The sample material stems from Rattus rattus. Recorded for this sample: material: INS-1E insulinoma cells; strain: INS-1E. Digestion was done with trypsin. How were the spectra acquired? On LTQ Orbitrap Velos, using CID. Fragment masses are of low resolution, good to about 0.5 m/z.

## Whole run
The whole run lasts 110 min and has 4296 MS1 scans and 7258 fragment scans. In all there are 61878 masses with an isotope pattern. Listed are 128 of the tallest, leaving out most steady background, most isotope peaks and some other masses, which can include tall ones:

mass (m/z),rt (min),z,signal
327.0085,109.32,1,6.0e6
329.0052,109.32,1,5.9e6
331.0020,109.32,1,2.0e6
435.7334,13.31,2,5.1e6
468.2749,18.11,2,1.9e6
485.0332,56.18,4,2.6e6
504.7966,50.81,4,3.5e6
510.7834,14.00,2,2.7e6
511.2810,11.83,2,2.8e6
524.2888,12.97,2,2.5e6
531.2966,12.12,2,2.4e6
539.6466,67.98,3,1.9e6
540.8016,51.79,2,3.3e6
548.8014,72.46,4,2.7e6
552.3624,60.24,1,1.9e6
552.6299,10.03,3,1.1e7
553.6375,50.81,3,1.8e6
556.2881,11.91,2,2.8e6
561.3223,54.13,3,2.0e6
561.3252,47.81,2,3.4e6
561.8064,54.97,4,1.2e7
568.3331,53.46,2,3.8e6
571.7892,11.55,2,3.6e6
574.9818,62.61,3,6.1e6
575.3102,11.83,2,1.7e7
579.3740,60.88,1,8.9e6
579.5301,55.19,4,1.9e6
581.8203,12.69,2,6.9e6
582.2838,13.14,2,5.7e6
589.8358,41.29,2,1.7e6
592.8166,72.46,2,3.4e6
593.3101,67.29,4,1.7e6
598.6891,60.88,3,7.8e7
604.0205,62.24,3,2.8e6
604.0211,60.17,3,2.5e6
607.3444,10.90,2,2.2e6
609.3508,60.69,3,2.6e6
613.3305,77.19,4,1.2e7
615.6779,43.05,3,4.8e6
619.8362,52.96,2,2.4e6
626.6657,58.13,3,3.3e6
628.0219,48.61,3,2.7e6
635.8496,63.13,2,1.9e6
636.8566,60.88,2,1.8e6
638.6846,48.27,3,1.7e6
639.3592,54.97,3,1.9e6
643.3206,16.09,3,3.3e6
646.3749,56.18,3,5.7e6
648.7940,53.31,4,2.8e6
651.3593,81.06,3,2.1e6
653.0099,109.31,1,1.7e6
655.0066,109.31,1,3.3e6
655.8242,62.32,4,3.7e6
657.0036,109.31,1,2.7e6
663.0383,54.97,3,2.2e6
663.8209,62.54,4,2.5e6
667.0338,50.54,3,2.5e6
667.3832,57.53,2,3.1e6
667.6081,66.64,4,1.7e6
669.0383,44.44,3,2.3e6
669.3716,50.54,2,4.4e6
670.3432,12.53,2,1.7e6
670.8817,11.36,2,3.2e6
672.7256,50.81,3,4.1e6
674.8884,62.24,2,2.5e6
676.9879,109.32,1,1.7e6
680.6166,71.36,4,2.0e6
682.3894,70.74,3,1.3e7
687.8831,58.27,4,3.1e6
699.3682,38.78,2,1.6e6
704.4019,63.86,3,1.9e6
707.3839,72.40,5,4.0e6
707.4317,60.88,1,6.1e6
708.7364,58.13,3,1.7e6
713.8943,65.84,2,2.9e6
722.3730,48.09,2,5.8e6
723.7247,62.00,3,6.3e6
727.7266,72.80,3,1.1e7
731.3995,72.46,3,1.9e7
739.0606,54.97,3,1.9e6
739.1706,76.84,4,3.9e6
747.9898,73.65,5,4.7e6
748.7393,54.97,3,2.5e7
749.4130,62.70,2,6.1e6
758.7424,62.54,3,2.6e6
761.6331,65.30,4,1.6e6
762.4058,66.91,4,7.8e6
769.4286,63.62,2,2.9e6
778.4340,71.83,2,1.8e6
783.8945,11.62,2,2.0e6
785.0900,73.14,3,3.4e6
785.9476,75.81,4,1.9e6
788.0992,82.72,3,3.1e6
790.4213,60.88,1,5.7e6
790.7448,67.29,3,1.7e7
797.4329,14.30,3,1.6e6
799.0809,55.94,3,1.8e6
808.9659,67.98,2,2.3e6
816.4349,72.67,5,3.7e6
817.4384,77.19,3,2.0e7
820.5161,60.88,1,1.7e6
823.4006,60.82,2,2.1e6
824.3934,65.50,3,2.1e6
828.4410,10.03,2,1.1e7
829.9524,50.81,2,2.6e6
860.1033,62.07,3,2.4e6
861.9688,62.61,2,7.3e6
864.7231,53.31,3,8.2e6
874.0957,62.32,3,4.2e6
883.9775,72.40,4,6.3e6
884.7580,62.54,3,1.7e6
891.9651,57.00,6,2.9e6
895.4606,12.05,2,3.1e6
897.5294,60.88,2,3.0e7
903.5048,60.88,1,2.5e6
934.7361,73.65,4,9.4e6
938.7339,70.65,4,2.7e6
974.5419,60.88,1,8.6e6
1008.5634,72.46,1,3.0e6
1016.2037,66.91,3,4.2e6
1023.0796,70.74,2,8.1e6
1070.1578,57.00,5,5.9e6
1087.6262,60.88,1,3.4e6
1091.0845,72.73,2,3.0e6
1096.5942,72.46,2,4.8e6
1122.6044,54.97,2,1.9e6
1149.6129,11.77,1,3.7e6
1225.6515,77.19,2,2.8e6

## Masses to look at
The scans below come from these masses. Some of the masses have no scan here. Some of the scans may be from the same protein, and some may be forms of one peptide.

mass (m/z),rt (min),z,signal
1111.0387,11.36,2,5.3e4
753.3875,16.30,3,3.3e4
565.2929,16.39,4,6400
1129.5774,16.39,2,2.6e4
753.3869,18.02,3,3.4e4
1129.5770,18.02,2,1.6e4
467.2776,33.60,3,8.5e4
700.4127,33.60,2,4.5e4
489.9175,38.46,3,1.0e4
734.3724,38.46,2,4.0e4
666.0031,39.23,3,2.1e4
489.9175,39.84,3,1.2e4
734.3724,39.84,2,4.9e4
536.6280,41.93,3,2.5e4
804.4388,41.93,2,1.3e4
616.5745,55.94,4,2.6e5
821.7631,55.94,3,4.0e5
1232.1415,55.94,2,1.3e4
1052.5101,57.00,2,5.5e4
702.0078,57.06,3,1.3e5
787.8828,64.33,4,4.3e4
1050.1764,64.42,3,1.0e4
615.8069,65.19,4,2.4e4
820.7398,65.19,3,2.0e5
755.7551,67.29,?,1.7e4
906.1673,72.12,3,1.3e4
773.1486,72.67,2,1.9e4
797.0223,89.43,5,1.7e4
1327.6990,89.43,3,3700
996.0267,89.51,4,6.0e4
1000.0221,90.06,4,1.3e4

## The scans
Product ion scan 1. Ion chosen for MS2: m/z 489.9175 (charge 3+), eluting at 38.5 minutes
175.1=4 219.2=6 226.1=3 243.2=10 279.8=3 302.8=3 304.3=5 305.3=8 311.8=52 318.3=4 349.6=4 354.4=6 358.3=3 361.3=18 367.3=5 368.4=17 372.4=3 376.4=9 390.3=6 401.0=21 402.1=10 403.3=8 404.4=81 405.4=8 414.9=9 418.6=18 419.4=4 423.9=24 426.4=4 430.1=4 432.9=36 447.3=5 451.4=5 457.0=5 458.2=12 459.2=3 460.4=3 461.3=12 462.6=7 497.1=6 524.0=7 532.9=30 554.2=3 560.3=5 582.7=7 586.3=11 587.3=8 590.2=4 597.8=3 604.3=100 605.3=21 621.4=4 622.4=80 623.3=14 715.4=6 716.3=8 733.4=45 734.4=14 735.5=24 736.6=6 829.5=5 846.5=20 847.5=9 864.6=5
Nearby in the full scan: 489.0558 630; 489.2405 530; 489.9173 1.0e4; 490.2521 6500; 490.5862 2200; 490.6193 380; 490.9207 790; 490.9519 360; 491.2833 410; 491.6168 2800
Peaks accounted for: y2 = 304.3 | y3 = 361.3 | y5 = 604.3 | y5(2+) = 302.8 | y6 = 733.4 | y6(2+) = 367.3 | y9(2+) = 532.9 | b1 = 404.4 | b3 = 622.4 | b3(2+) = 311.8 | b4 = 735.5 | b4(2+) = 368.4 | b5 = 864.6 | b5(2+) = 432.9 | y4-NH3 = 458.2 | y5-H2O = 586.3 | y6-H2O = 715.4 | y6-NH3 = 716.3 | y7-H2O(2+) = 414.9 | a1 = 376.4 | a2 = 447.3 | y7(2+) or b5-H2O(2+) = 423.9 | y7 or b5-H2O = 846.5 | b1 isotope = 405.4 | y4-NH3 isotope = 459.2 | y5 isotope = 605.3 | b3 isotope = 623.3 | y6 isotope = 734.4 | b4 isotope = 736.6
Potential peptides:
1. [iTRAQ8plex]-VAM[Oxidation]LEENGER [near certain, 99%]
From: NudC domain containing 3 (Nudcd3, A0A8I6A4I4, Rattus norvegicus)

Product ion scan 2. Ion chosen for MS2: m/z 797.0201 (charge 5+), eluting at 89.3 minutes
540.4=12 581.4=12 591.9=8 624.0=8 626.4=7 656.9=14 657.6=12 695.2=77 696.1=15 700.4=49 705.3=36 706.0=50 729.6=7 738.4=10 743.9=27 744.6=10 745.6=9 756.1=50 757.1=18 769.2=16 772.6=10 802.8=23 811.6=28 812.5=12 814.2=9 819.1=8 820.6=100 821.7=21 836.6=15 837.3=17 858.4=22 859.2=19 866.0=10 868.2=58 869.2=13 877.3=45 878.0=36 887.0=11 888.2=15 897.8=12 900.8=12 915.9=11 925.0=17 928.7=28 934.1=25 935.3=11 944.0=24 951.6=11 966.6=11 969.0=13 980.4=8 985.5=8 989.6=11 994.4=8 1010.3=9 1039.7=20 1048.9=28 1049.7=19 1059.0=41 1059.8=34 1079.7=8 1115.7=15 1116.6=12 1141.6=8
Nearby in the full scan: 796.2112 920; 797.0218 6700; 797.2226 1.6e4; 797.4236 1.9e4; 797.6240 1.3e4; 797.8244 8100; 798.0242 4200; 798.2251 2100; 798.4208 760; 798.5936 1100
Peaks accounted for: y6 = 769.2 | y11(2+) = 656.9 | y12(2+) = 705.3 | y13(2+) = 756.1 | y14(2+) = 820.6 | y15(2+) = 877.3 | y28(3+) = 1079.7 | b9(2+) = 695.2 | b12(2+) = 836.6 | b13(2+) = 887.0 | b16(2+) = 1059.0
Potential peptides:
1. [iTRAQ8plex]-LIVDVIRFQPGETLTEILETPATNEQEAEHQR [very likely, 90%]
From: IQ motif containing GTPase activating protein 1 (Iqgap1, A0A8I6AJK7, Rattus norvegicus)

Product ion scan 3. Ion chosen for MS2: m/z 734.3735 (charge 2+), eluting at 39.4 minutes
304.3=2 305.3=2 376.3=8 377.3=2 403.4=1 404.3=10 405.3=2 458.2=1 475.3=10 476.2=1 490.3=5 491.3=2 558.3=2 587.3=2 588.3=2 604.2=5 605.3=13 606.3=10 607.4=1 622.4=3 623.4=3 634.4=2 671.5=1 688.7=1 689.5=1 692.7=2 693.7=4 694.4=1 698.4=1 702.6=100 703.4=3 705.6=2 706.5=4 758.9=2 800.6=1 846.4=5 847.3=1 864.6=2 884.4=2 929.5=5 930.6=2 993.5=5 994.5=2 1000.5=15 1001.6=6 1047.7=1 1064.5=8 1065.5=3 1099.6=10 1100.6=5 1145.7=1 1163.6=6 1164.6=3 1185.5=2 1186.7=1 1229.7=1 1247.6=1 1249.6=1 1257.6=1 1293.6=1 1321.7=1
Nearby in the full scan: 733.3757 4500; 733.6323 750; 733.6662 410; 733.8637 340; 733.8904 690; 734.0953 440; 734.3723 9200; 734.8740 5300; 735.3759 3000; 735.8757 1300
The same neutral mass as scan 1, at another charge. The peaks in common include that scan's b1, b3 and y5.
Peaks accounted for: y5 = 604.2 | y9 = 1064.5 | b1 = 404.3 | b3 = 622.4 | b8 = 1164.6 | b3-NH3 = 605.3 | a1 = 376.3 | b2 or y4 = 475.3 | b1 isotope = 405.3 | y9 isotope = 1065.5
Potential peptides:
1. [iTRAQ8plex]-VAM[Oxidation]LEENGER [near certain, 99%]
From: NudC domain containing 3 (Nudcd3, A0A8I6A4I4, Rattus norvegicus)

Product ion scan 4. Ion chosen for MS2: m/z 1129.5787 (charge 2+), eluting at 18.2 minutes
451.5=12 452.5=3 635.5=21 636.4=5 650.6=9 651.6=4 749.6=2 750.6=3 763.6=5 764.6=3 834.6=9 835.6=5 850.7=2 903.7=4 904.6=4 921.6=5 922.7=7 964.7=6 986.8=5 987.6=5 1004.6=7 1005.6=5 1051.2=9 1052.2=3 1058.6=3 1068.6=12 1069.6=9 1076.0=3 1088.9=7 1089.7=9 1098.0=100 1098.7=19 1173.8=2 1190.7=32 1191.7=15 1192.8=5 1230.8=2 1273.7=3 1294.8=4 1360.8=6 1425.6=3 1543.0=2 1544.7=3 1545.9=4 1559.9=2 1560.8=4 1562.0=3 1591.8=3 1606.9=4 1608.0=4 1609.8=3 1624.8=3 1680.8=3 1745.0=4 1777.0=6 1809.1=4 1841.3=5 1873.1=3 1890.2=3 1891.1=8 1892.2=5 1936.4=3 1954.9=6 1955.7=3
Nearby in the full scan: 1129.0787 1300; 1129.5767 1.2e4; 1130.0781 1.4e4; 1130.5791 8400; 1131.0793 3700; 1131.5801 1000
Peaks accounted for: y1 = 451.5 | y3 = 650.6 | y4 = 749.6 | y5 = 850.7 | y6 = 964.7 | y8 = 1190.7 | b3 = 635.5 | b4 = 763.6 | b5 = 834.6 | b6 = 921.6 | b7 = 1068.6 | b9 = 1294.8 | y8-NH3 = 1173.8 | y12-NH3 = 1606.9 | b6-H2O = 903.7 | b12-NH3 = 1591.8 | y1 isotope = 452.5 | b3 isotope = 636.4 | y3 isotope = 651.6 | b4 isotope = 764.6 | b5 isotope = 835.6 | b7 isotope = 1069.6 | y8 isotope = 1191.7 | y12-NH3 isotope = 1608.0
Potential peptides:
1. [iTRAQ8plex]-NTDQASM[Oxidation]PENTVAQK[iTRAQ8plex] [near certain, 99%]
From: Myosin-10 (Myh10, Q9JLT0, Rattus norvegicus)

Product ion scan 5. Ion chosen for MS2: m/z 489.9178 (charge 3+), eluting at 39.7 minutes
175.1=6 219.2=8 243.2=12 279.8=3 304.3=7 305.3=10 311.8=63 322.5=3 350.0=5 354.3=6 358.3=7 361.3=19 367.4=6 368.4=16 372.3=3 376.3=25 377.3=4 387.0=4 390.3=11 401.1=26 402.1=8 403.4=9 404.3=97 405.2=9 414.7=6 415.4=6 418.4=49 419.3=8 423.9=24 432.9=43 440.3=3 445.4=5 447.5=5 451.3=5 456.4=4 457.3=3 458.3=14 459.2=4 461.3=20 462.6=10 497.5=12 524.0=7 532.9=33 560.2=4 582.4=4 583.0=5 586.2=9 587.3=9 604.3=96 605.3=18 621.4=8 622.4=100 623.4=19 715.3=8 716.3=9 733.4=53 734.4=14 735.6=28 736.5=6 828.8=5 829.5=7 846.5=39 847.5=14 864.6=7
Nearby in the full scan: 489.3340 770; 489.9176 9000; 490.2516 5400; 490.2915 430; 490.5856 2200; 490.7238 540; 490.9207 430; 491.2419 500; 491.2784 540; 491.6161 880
Same neutral mass as scan 3, at another charge and at about the same time. Shared peaks include scan 3's b1, b3 and y5.
Peaks accounted for: y1 = 175.1 | y2 = 304.3 | y3 = 361.3 | y5 = 604.3 | y6 = 733.4 | y6(2+) = 367.4 | y7 = 846.5 | y9(2+) = 532.9 | b1 = 404.3 | b3 = 622.4 | b3(2+) = 311.8 | b4 = 735.6 | b4(2+) = 368.4 | b5 = 864.6 | b5(2+) = 432.9 | b8(2+) = 583.0 | y6-H2O = 715.3 | y6-NH3 = 716.3 | a1 = 376.3 | a2 = 447.5 | y7(2+) or b5-H2O(2+) = 423.9 | y4-NH3 or b2-NH3 = 458.3 | b6(2+) or y8(2+) = 497.5 | b1 isotope = 405.2 | y5 isotope = 605.3 | b3 isotope = 623.4 | y6 isotope = 734.4 | b4 isotope = 736.5 | y7 isotope = 847.5
Potential peptides:
1. [iTRAQ8plex]-VAM[Oxidation]LEENGER [near certain, 99%]
From: NudC domain containing 3 (Nudcd3, A0A8I6A4I4, Rattus norvegicus)

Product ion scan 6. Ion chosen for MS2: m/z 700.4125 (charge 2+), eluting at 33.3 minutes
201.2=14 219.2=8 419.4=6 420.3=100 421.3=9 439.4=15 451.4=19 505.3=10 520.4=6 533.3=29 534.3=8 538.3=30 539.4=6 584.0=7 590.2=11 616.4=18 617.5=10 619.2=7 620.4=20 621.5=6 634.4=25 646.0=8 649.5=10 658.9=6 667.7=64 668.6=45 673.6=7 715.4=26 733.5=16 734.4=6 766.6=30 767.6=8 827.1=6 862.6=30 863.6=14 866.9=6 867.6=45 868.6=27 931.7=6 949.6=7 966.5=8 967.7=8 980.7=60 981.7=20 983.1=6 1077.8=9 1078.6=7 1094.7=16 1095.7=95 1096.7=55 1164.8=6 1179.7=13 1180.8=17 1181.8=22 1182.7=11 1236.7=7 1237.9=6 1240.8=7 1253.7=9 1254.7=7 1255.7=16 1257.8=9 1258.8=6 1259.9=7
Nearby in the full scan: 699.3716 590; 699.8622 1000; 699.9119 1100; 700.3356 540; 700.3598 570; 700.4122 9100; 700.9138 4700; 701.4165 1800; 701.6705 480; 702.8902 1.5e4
Peaks accounted for: y1 = 451.4 | y2 = 538.3 | y4 = 766.6 | y5 = 867.6 | y6 = 980.7 | b1 = 420.3 | b2 = 533.3 | b3 = 634.4 | b4 = 733.5 | b5 = 862.6 | b6 = 949.6 | y2-H2O = 520.4 | y3-H2O = 649.5 | b3-H2O = 616.4 | b4-H2O = 715.4 | b6-H2O = 931.7 | a2 = 505.3 | b1 isotope = 421.3 | b2 isotope = 534.3 | y2 isotope = 539.4 | b3-H2O isotope = 617.5 | b4 isotope = 734.4 | y4 isotope = 767.6 | b5 isotope = 863.6 | y5 isotope = 868.6 | y6 isotope = 981.7
Potential peptides:
1. [iTRAQ8plex]-DITVESK[iTRAQ8plex] [very likely, 95%]
From: Translin-associated protein X (Tsnax, Q9JHB5, Rattus norvegicus)

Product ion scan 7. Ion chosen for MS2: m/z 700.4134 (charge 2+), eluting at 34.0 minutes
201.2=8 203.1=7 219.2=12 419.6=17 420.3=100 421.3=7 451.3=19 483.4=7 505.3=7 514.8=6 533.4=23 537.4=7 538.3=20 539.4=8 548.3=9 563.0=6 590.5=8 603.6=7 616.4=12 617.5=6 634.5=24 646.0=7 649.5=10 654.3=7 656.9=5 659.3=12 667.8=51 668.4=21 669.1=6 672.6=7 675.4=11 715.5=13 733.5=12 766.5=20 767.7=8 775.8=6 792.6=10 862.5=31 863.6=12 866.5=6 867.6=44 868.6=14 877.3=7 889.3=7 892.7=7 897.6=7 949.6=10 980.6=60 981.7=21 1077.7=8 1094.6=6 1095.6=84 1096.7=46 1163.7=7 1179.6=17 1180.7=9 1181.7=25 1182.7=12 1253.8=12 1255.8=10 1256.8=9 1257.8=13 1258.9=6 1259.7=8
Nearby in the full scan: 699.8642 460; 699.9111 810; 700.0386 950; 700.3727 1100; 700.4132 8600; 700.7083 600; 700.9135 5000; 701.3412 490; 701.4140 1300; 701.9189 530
The same precursor as scan 6. Shared peaks include that scan's b4, b5, b6, y1, y2, y4, y5 and y6.
Peaks accounted for: y1 = 451.3 | y2 = 538.3 | y4 = 766.5 | y5 = 867.6 | y6 = 980.6 | b1 = 420.3 | b2 = 533.4 | b3 = 634.5 | b4 = 733.5 | b5 = 862.5 | b6 = 949.6 | y3-H2O = 649.5 | b3-H2O = 616.4 | b4-H2O = 715.5 | a2 = 505.3 | b1 isotope = 421.3 | y2 isotope = 539.4 | b3-H2O isotope = 617.5 | y4 isotope = 767.7 | b5 isotope = 863.6 | y5 isotope = 868.6 | y6 isotope = 981.7
Potential peptides:
1. [iTRAQ8plex]-DITVESK[iTRAQ8plex] [very likely, 95%]
From: Translin-associated protein X (Tsnax, Q9JHB5, Rattus norvegicus)

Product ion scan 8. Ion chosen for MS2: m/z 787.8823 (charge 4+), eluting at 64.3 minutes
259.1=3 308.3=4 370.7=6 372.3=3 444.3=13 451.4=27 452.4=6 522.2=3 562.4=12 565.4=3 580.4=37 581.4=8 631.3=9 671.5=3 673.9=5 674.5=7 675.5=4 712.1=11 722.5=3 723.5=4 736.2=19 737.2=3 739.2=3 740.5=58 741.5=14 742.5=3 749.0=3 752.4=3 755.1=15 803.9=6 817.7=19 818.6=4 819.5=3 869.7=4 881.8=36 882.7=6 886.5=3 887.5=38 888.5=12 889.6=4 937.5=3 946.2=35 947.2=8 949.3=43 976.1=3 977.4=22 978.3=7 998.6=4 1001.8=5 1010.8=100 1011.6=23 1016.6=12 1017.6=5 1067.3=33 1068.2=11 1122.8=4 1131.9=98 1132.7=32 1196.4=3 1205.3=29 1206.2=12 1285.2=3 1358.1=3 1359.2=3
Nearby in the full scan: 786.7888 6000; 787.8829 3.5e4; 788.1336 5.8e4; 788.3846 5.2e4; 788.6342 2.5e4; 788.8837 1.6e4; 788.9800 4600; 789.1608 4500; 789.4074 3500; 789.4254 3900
Peaks accounted for: y1 = 451.4 | y2 = 580.4 | y3 = 740.5 | y4 = 887.5 | y4(2+) = 444.3 | y5 = 1016.6 | b8(2+) = 671.5 | b9(2+) = 736.2 | b10(2+) = 817.7 | b11(2+) = 881.8 | b12(2+) = 946.2 | b13(2+) = 1010.8 | b14(2+) = 1067.3 | b15(2+) = 1131.9 | b16(2+) = 1205.3 | b17(2+) = 1285.2 | y2-H2O = 562.4 | y3-H2O = 722.5 | y3-NH3 = 723.5 | y5-H2O = 998.6 | y1 isotope = 452.4 | y2 isotope = 581.4 | y3 isotope = 741.5 | y4 isotope = 888.5 | y5 isotope = 1017.6
Potential peptides:
1. [iTRAQ8plex]-C[Carbamidomethyl]QLLQQHEEYQEELEFC[Carbamidomethyl]EK[iTRAQ8plex] [near certain, 99%]
From: HSPA (Hsp70) binding protein 1 (Hspbp1, A0ABK0KY14, Rattus norvegicus)

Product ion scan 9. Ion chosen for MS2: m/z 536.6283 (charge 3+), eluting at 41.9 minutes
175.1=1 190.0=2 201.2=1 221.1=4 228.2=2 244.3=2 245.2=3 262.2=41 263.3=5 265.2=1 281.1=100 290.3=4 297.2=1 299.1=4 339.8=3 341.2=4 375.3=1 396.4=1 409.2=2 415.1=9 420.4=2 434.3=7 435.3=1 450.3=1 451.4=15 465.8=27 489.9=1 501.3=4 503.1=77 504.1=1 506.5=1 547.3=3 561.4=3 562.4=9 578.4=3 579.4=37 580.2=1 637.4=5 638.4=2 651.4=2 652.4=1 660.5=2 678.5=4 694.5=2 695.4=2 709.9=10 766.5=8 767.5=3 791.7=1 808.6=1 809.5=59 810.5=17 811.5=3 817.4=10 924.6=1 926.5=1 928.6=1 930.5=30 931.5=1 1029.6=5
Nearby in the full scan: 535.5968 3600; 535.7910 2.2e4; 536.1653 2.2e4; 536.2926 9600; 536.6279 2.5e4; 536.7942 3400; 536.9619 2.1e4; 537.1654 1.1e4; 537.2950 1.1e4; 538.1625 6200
Peaks accounted for: y1 = 451.4 | y2 = 579.4 | y2(2+) = 290.3 | y3 = 678.5 | y3(2+) = 339.8 | y9(2+) = 709.9 | b4(2+) = 281.1 | b6 = 817.4 | b7 = 930.5 | b7(2+) = 465.8 | b8 = 1029.6 | y2-H2O = 561.4 | y2-NH3 = 562.4 | y2 isotope = 580.2 | b7 isotope = 931.5
Potential peptides:
1. [Acetyl]-M[Oxidation]VDREQLVQK[iTRAQ8plex] [near certain, 99%]
From: 14-3-3 protein gamma (Ywhag, P61983, Rattus norvegicus)

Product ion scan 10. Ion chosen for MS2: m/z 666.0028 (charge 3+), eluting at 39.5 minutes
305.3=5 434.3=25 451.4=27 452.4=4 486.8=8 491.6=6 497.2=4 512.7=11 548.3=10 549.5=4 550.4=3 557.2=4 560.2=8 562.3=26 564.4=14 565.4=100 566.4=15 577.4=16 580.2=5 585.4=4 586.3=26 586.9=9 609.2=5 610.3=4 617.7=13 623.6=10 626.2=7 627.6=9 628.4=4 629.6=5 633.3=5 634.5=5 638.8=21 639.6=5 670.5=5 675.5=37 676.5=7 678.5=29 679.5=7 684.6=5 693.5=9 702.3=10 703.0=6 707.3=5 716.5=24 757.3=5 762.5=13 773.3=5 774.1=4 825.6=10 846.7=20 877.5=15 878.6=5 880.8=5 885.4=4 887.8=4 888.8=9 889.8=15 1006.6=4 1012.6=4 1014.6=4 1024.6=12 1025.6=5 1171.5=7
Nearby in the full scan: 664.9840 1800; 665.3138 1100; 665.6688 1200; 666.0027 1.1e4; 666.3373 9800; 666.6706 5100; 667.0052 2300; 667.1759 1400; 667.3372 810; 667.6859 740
Peaks accounted for: y1 = 451.4 | y2 = 565.4 | y3 = 678.5 | y4 = 825.6 | y6(2+) = 560.2 | y7(2+) = 617.7 | b1 = 434.3 | b2 = 562.3 | b3 = 675.5 | b4 = 762.5 | b5 = 877.5 | b7 = 1171.5 | b7(2+) = 586.3 | b9(2+) = 716.5 | y2-NH3 = 548.3 | b7-H2O(2+) = 577.4 | y1 isotope = 452.4 | y2-NH3 isotope = 549.5 | y2 isotope = 566.4 | b3 isotope = 676.5 | y3 isotope = 679.5 | b5 isotope = 878.6
Potential peptides:
1. [iTRAQ8plex]-EQLSDM[Dioxidation]MM[Oxidation]INK[iTRAQ8plex] [toss-up, 50%]
2. [iTRAQ8plex]-EQLSDMM[Dioxidation]M[Oxidation]INK[iTRAQ8plex] [toss-up, 40%]
The peaks do not settle the modification site.
From: IQ motif containing GTPase activating protein 1 (Iqgap1, A0A8I6AJK7, Rattus norvegicus)

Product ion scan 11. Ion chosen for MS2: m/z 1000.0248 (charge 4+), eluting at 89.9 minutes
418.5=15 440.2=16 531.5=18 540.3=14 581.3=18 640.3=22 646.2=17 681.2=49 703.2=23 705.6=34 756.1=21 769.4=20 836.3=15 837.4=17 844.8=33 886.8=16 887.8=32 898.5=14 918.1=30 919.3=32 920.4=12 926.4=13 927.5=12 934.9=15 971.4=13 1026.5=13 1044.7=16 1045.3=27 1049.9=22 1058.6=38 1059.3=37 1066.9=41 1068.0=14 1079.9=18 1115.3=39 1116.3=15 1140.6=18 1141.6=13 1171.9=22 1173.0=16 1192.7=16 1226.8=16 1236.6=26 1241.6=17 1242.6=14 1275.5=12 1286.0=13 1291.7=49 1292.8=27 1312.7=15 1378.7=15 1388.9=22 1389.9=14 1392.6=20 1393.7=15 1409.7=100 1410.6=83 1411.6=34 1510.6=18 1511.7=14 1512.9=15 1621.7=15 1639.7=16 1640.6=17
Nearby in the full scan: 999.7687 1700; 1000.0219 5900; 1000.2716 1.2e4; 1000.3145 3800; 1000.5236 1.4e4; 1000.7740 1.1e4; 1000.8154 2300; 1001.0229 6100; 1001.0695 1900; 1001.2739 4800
Peaks accounted for: no assignments
Potential peptides: unknown

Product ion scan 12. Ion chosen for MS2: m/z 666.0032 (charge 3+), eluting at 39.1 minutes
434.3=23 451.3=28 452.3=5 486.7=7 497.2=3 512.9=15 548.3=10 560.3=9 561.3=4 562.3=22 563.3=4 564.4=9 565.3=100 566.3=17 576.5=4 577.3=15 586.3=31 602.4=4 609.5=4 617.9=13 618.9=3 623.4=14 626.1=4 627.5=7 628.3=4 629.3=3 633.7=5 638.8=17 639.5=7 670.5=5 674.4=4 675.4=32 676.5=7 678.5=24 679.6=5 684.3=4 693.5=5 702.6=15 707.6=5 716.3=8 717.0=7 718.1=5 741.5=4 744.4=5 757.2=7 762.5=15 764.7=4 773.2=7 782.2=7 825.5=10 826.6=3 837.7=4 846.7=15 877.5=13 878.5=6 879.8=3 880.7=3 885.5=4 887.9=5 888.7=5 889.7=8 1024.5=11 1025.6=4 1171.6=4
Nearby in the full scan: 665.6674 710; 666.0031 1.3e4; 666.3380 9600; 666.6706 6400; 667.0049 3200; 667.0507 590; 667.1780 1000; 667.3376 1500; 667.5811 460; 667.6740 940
Peaks accounted for: y1 = 451.3 | y2 = 565.3 | y3 = 678.5 | y4 = 825.5 | y6(2+) = 560.3 | y7(2+) = 617.9 | b1 = 434.3 | b2 = 562.3 | b3 = 675.4 | b4 = 762.5 | b5 = 877.5 | b7 = 1171.6 | b7(2+) = 586.3 | b9(2+) = 716.3 | y2-NH3 = 548.3 | b4-H2O = 744.4 | b7-H2O(2+) = 577.3 | y1 isotope = 452.3 | b2 isotope = 563.3 | y2 isotope = 566.3 | b3 isotope = 676.5 | y3 isotope = 679.6 | y4 isotope = 826.6 | b5 isotope = 878.5
Potential peptides:
1. [iTRAQ8plex]-EQLSDMM[Dioxidation]M[Oxidation]INK[iTRAQ8plex] [toss-up, 45%]
2. [iTRAQ8plex]-EQLSDM[Dioxidation]MM[Oxidation]INK[iTRAQ8plex] [toss-up, 45%]
The peaks do not settle the modification site.
From: IQ motif containing GTPase activating protein 1 (Iqgap1, A0A8I6AJK7, Rattus norvegicus)

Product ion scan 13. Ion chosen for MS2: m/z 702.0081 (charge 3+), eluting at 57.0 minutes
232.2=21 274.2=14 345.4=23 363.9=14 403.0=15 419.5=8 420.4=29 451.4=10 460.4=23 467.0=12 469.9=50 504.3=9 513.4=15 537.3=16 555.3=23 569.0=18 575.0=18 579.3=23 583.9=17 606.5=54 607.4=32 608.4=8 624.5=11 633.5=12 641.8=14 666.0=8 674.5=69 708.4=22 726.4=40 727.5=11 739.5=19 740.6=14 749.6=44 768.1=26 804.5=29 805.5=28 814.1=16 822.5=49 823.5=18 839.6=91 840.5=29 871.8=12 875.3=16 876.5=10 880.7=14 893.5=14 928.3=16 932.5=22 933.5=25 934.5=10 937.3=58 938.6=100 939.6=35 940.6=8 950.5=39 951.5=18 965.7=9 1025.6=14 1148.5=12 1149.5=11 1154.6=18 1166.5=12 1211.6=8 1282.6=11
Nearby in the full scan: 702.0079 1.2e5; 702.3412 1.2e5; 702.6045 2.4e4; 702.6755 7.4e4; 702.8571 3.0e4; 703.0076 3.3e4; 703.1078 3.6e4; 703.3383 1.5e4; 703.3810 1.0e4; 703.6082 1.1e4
Peaks accounted for: y2 = 232.2 | y3 = 345.4 | y4 = 460.4 | y5 = 607.4 | y6 = 708.4 | y7 = 822.5 | y8 = 893.5 | y9 = 950.5 | y11 = 1166.5 | y11(2+) = 583.9 | y12(2+) = 633.5 | b1 = 419.5 | b2 = 579.3 | b3 = 726.4 | b4 = 839.6 | b5 = 938.6 | b5(2+) = 469.9 | b6 = 1025.6 | b7 = 1154.6 | b8 = 1211.6 | b8(2+) = 606.5 | b9 = 1282.6 | b9(2+) = 641.8 | b11(2+) = 749.6 | b13(2+) = 880.7 | b14(2+) = 937.3 | b15(2+) = 965.7 | y9-H2O = 932.5 | y9-NH3 = 933.5 | y11-H2O = 1148.5 | y12-H2O(2+) = 624.5 | b12-H2O(2+) = 814.1 | y5 isotope = 608.4 | b3 isotope = 727.5 | y7 isotope = 823.5 | b4 isotope = 840.5 | y9-NH3 isotope = 934.5 | b5 isotope = 939.6 | y9 isotope = 951.5 | y11-H2O isotope = 1149.5
Potential peptides:
1. [iTRAQ8plex]-NC[Carbamidomethyl]FIVSEGANTM[Oxidation]DIGR [near certain, 99%]
From: 2-hydroxyacyl-CoA lyase 1 (Hacl1, Q8CHM7, Rattus norvegicus)

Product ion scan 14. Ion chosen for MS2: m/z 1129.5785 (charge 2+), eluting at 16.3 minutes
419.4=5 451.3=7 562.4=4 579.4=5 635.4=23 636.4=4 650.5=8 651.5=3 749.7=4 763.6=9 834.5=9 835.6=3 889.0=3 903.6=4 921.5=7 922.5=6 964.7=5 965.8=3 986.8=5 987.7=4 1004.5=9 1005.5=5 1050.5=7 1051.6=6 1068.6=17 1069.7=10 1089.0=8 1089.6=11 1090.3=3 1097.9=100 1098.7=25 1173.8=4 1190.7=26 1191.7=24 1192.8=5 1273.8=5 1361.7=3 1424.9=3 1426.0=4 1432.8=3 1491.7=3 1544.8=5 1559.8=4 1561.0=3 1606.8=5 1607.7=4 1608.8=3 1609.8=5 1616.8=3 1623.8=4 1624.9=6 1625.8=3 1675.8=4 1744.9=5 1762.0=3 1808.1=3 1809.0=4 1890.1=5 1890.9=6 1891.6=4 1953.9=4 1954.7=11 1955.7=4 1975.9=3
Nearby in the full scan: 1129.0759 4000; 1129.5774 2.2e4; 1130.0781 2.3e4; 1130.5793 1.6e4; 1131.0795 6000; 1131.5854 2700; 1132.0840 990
Same precursor as scan 4, but 2 min earlier. Recurring here: scan 4's b4, b5, b6, b7, y1, y3, y6 and y8.
Peaks accounted for: y1 = 451.3 | y2 = 579.4 | y3 = 650.5 | y6 = 964.7 | y8 = 1190.7 | y10 = 1424.9 | y12 = 1623.8 | b1 = 419.4 | b3 = 635.4 | b4 = 763.6 | b5 = 834.5 | b6 = 921.5 | b7 = 1068.6 | b12 = 1608.8 | y2-NH3 = 562.4 | y12-NH3 = 1606.8 | b6-H2O = 903.6 | b7-H2O = 1050.5 | b11-H2O = 1491.7 | b3 isotope = 636.4 | y3 isotope = 651.5 | b5 isotope = 835.6 | y6 isotope = 965.8 | b7 isotope = 1069.7 | y8 isotope = 1191.7 | y12-NH3 isotope = 1607.7
Potential peptides:
1. [iTRAQ8plex]-NTDQASM[Oxidation]PENTVAQK[iTRAQ8plex] [near certain, 99%]
From: Myosin-10 (Myh10, Q9JLT0, Rattus norvegicus)

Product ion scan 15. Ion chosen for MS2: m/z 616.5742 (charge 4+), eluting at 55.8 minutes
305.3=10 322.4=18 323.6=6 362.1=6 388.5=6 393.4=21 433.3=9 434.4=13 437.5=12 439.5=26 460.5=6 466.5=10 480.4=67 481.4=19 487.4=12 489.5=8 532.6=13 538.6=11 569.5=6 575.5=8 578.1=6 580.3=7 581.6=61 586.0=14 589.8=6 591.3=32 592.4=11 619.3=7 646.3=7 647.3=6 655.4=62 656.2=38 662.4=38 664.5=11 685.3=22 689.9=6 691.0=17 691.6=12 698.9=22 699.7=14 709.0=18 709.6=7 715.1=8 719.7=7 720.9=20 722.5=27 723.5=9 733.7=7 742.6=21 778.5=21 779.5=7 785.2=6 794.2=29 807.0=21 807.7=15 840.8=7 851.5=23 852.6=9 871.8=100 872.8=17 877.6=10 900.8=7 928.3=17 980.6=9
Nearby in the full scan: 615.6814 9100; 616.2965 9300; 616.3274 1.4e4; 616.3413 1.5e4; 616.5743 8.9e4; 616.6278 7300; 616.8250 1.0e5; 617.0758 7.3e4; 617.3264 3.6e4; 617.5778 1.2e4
Peaks accounted for: y2 = 322.4 | y3 = 393.4 | y4 = 480.4 | y6 = 722.5 | y7 = 851.5 | y8 = 980.6 | y10(2+) = 578.1 | y11(2+) = 794.2 | y13(2+) = 900.8 | b1 = 434.4 | b3 = 664.5 | b4 = 778.5 | b5 = 877.6 | b6(2+) = 655.4 | b8(2+) = 742.6 | b9(2+) = 807.0 | b10(2+) = 871.8 | b11(2+) = 928.3 | y11-H2O(2+) = 785.2 | b8-H2O(2+) = 733.7 | y5(2+) or y2-NH3 = 305.3 | y4 isotope = 481.4 | y6 isotope = 723.5 | b4 isotope = 779.5 | y7 isotope = 852.6
Potential peptides:
1. [iTRAQ8plex]-ETENVK[iTRAQ8plex]SSEEIESAFR [near certain, 99%]
From: Spectrin alpha chain, non-erythrocytic 1 (Sptan1, P16086, Rattus norvegicus)

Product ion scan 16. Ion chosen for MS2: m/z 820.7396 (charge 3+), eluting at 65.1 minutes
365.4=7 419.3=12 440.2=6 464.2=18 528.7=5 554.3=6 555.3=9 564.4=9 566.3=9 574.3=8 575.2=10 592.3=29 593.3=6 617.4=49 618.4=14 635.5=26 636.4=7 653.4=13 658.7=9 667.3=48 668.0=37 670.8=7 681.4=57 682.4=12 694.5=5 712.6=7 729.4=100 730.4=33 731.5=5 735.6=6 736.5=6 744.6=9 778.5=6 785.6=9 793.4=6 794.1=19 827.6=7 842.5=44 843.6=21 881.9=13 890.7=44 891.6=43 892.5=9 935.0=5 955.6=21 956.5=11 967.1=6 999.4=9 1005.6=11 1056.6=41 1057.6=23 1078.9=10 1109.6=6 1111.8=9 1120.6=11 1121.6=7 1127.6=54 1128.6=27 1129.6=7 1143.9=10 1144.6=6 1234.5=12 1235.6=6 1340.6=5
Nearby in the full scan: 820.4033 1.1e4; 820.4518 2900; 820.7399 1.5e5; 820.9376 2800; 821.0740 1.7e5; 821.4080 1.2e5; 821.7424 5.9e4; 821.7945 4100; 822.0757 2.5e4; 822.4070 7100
Peaks accounted for: y4 = 464.2 | y5 = 592.3 | y6 = 729.4 | y6(2+) = 365.4 | y7 = 842.5 | y8 = 955.6 | y9 = 1056.6 | y9(2+) = 528.7 | y10 = 1127.6 | y10(2+) = 564.4 | y12 = 1340.6 | y12(2+) = 670.8 | y14(2+) = 785.6 | y16(2+) = 890.7 | b1 = 419.3 | b2 = 566.3 | b3 = 681.4 | b4 = 778.5 | b6 = 1005.6 | b7 = 1120.6 | b8 = 1234.5 | b9(2+) = 667.3 | b14(2+) = 935.0 | b15(2+) = 999.4 | b18(2+) = 1143.9 | y5-H2O = 574.3 | y5-NH3 = 575.2 | y10-H2O = 1109.6 | y10-H2O(2+) = 555.3 | b9-H2O(2+) = 658.7 | b11-H2O(2+) = 744.6 | a3 = 653.4 | y5 isotope = 593.3 | b3 isotope = 682.4 | y6 isotope = 730.4 | y7 isotope = 843.6 | y8 isotope = 956.5 | y9 isotope = 1057.6 | b7 isotope = 1121.6 | y10 isotope = 1128.6 | b8 isotope = 1235.6
Potential peptides:
1. [iTRAQ8plex]-NM[Oxidation]DPLNDNVATLLHQSSDR [near certain, 99%]
From: Myosin-10 (Myh10, Q9JLT0, Rattus norvegicus)

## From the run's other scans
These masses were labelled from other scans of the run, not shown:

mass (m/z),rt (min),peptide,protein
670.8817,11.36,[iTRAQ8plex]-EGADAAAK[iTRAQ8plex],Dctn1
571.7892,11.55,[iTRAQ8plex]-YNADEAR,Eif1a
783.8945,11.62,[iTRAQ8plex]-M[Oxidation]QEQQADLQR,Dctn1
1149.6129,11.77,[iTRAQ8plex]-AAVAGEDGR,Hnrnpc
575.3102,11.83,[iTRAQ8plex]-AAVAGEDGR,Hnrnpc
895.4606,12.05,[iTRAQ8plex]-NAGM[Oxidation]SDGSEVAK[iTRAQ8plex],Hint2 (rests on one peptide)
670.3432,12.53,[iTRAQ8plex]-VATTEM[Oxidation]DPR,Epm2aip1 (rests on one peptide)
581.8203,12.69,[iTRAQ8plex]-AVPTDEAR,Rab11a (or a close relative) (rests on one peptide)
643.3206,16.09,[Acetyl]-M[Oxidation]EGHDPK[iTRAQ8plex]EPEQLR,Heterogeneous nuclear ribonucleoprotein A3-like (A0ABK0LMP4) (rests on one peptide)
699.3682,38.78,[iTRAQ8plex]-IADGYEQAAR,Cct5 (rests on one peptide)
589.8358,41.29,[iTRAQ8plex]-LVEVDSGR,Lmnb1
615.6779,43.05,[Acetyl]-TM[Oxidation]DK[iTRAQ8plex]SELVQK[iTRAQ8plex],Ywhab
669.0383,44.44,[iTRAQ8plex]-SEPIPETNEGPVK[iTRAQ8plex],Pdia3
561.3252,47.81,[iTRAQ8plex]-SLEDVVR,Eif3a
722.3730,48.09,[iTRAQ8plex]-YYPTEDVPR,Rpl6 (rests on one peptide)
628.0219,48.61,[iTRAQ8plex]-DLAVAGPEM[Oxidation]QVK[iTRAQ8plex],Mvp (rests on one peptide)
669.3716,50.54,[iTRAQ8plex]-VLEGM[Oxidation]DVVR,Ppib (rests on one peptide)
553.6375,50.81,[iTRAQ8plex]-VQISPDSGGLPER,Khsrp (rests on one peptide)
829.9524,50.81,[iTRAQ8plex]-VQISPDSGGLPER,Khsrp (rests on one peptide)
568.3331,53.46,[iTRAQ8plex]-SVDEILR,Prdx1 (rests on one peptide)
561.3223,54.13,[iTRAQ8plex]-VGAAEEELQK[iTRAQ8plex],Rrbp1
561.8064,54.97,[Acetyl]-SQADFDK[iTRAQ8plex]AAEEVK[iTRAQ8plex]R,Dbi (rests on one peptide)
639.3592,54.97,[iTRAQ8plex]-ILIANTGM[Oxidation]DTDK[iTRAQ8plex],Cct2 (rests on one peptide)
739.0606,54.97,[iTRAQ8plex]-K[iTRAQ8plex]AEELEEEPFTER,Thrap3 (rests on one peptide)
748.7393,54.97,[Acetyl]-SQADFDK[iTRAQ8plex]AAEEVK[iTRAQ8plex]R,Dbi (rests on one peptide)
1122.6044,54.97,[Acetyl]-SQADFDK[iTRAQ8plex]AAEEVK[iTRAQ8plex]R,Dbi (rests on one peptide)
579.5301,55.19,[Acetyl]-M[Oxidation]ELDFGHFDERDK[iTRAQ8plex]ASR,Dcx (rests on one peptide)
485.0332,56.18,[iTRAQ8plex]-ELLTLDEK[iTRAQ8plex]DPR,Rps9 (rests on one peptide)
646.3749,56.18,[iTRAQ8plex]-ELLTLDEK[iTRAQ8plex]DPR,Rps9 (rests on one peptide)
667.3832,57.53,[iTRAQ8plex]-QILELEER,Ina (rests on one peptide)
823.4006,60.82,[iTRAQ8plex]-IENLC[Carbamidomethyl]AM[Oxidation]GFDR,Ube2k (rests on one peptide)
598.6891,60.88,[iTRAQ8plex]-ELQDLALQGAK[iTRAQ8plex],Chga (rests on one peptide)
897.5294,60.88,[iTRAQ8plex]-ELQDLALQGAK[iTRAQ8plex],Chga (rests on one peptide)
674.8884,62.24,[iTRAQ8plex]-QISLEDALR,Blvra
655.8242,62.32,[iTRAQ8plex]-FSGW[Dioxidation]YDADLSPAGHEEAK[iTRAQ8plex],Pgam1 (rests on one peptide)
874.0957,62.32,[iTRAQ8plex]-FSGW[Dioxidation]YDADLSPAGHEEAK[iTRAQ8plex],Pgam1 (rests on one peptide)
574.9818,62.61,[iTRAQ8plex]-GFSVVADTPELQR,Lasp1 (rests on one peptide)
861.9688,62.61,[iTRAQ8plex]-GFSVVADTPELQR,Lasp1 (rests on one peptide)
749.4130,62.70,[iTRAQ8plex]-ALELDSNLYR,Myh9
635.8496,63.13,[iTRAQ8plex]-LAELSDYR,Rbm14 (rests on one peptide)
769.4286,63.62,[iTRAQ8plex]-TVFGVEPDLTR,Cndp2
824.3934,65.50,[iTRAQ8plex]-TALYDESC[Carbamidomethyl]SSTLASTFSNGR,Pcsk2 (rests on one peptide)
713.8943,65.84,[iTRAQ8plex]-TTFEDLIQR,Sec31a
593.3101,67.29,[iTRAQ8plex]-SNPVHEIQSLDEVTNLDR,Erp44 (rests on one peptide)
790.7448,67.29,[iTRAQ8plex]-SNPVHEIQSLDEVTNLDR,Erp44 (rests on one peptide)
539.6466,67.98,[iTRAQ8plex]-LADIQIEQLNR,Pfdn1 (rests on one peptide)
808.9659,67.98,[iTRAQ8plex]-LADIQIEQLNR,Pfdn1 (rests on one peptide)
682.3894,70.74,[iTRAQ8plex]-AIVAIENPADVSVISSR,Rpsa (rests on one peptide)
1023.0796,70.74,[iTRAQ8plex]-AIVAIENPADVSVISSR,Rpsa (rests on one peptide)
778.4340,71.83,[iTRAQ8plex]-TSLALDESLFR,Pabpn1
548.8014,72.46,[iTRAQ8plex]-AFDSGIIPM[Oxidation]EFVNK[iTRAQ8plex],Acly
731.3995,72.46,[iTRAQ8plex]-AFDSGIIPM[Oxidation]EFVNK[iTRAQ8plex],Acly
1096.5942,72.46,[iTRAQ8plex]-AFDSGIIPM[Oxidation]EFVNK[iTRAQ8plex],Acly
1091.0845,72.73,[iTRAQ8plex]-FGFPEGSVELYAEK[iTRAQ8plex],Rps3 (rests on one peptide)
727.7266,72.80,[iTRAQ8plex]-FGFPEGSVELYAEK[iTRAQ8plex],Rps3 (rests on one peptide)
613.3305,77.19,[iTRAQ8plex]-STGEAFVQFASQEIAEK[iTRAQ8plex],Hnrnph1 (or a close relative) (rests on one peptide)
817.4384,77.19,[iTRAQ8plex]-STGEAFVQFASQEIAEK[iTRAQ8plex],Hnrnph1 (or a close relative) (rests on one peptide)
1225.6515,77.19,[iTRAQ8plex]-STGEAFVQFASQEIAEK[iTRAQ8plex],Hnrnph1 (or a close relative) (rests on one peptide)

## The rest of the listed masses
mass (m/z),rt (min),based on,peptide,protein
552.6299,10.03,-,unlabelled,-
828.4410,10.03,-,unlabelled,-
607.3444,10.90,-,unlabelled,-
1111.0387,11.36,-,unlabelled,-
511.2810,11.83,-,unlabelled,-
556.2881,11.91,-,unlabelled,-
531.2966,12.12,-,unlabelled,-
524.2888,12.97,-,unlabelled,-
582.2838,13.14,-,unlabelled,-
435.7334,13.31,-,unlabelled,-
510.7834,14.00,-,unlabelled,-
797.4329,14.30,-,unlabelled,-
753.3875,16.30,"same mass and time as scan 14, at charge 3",[iTRAQ8plex]-NTDQASM[Oxidation]PENTVAQK[iTRAQ8plex],Myh10
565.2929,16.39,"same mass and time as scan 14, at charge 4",[iTRAQ8plex]-NTDQASM[Oxidation]PENTVAQK[iTRAQ8plex],Myh10
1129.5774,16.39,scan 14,[iTRAQ8plex]-NTDQASM[Oxidation]PENTVAQK[iTRAQ8plex],Myh10
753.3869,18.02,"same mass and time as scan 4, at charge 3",[iTRAQ8plex]-NTDQASM[Oxidation]PENTVAQK[iTRAQ8plex],Myh10
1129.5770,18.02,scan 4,[iTRAQ8plex]-NTDQASM[Oxidation]PENTVAQK[iTRAQ8plex],Myh10
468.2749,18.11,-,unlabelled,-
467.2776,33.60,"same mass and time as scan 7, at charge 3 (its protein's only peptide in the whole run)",[iTRAQ8plex]-DITVESK[iTRAQ8plex],Tsnax (rests on one peptide)
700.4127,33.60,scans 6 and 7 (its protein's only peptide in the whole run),[iTRAQ8plex]-DITVESK[iTRAQ8plex],Tsnax (rests on one peptide)
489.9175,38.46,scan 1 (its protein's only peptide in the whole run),[iTRAQ8plex]-VAM[Oxidation]LEENGER,Nudcd3 (rests on one peptide)
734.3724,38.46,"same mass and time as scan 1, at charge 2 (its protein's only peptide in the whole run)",[iTRAQ8plex]-VAM[Oxidation]LEENGER,Nudcd3 (rests on one peptide)
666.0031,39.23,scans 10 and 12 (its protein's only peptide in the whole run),[iTRAQ8plex]-EQLSDM[Dioxidation]MM[Oxidation]INK[iTRAQ8plex] (site uncertain),Iqgap1 (rests on one peptide)
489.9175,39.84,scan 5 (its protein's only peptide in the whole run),[iTRAQ8plex]-VAM[Oxidation]LEENGER,Nudcd3 (rests on one peptide)
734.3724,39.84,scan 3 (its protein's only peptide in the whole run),[iTRAQ8plex]-VAM[Oxidation]LEENGER,Nudcd3 (rests on one peptide)
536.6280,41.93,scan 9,[Acetyl]-M[Oxidation]VDREQLVQK[iTRAQ8plex],Ywhag
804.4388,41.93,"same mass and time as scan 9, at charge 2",[Acetyl]-M[Oxidation]VDREQLVQK[iTRAQ8plex],Ywhag
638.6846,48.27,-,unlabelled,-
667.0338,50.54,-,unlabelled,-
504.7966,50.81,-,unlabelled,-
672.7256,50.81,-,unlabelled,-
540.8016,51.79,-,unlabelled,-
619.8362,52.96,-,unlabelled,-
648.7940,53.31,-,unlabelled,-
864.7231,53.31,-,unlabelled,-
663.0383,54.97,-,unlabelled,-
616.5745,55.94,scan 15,[iTRAQ8plex]-ETENVK[iTRAQ8plex]SSEEIESAFR,Sptan1
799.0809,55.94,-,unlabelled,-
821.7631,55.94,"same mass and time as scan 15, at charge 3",[iTRAQ8plex]-ETENVK[iTRAQ8plex]SSEEIESAFR,Sptan1
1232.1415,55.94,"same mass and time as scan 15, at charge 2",[iTRAQ8plex]-ETENVK[iTRAQ8plex]SSEEIESAFR,Sptan1
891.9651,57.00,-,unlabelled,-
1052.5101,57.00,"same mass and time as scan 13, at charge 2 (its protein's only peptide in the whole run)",[iTRAQ8plex]-NC[Carbamidomethyl]FIVSEGANTM[Oxidation]DIGR,Hacl1 (rests on one peptide)
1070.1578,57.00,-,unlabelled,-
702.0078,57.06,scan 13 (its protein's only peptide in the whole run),[iTRAQ8plex]-NC[Carbamidomethyl]FIVSEGANTM[Oxidation]DIGR,Hacl1 (rests on one peptide)
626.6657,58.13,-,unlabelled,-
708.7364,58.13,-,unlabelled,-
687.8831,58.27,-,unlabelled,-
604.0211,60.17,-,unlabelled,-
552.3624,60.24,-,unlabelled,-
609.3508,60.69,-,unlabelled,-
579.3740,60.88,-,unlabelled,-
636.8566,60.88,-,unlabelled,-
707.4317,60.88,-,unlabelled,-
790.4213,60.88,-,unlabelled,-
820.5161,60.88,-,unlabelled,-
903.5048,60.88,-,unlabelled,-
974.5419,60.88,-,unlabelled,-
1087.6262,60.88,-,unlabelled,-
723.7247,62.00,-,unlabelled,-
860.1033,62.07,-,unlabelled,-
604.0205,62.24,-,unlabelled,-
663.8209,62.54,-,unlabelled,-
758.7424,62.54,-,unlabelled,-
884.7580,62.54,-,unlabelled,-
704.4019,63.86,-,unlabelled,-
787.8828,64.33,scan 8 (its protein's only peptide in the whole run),[iTRAQ8plex]-C[Carbamidomethyl]QLLQQHEEYQEELEFC[Carbamidomethyl]EK[iTRAQ8plex],Hspbp1 (rests on one peptide)
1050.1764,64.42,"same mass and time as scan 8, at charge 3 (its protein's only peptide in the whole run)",[iTRAQ8plex]-C[Carbamidomethyl]QLLQQHEEYQEELEFC[Carbamidomethyl]EK[iTRAQ8plex],Hspbp1 (rests on one peptide)
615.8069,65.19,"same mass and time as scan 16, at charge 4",[iTRAQ8plex]-NM[Oxidation]DPLNDNVATLLHQSSDR,Myh10
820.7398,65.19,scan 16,[iTRAQ8plex]-NM[Oxidation]DPLNDNVATLLHQSSDR,Myh10
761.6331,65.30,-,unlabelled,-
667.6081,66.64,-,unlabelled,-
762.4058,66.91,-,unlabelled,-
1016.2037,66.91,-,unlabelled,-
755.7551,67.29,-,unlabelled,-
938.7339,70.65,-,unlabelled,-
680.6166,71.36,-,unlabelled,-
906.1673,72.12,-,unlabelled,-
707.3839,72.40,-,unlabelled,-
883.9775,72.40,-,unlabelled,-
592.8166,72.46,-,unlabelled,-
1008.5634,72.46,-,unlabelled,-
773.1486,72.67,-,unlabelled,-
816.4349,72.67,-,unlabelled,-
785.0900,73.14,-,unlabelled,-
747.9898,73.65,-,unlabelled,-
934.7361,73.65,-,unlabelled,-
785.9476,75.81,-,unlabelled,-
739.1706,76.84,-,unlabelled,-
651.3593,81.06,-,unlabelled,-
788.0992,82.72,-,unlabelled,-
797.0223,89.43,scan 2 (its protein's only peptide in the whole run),[iTRAQ8plex]-LIVDVIRFQPGETLTEILETPATNEQEAEHQR,Iqgap1 (rests on one peptide)
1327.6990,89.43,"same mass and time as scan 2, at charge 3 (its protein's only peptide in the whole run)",[iTRAQ8plex]-LIVDVIRFQPGETLTEILETPATNEQEAEHQR,Iqgap1 (rests on one peptide)
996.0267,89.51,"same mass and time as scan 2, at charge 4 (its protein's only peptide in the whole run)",[iTRAQ8plex]-LIVDVIRFQPGETLTEILETPATNEQEAEHQR,Iqgap1 (rests on one peptide)
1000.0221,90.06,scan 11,unlabelled,-
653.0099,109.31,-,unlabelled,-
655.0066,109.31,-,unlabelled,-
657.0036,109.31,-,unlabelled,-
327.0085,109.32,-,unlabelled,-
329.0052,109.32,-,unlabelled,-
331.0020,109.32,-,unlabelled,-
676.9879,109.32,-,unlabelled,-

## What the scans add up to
- Scans 2, 10 and 12: 2 peptides of IQ motif containing GTPase activating protein 1 (Iqgap1, A0A8I6AJK7, Rattus norvegicus). These scans cover residues 1062-1072 and 1510-1541 of its 1776 residues.
- Scans 4, 14 and 16: 2 peptides of Myosin-10 (Myh10, Q9JLT0, Rattus norvegicus). These scans cover residues 366-380 and 595-613 of its 1976 residues.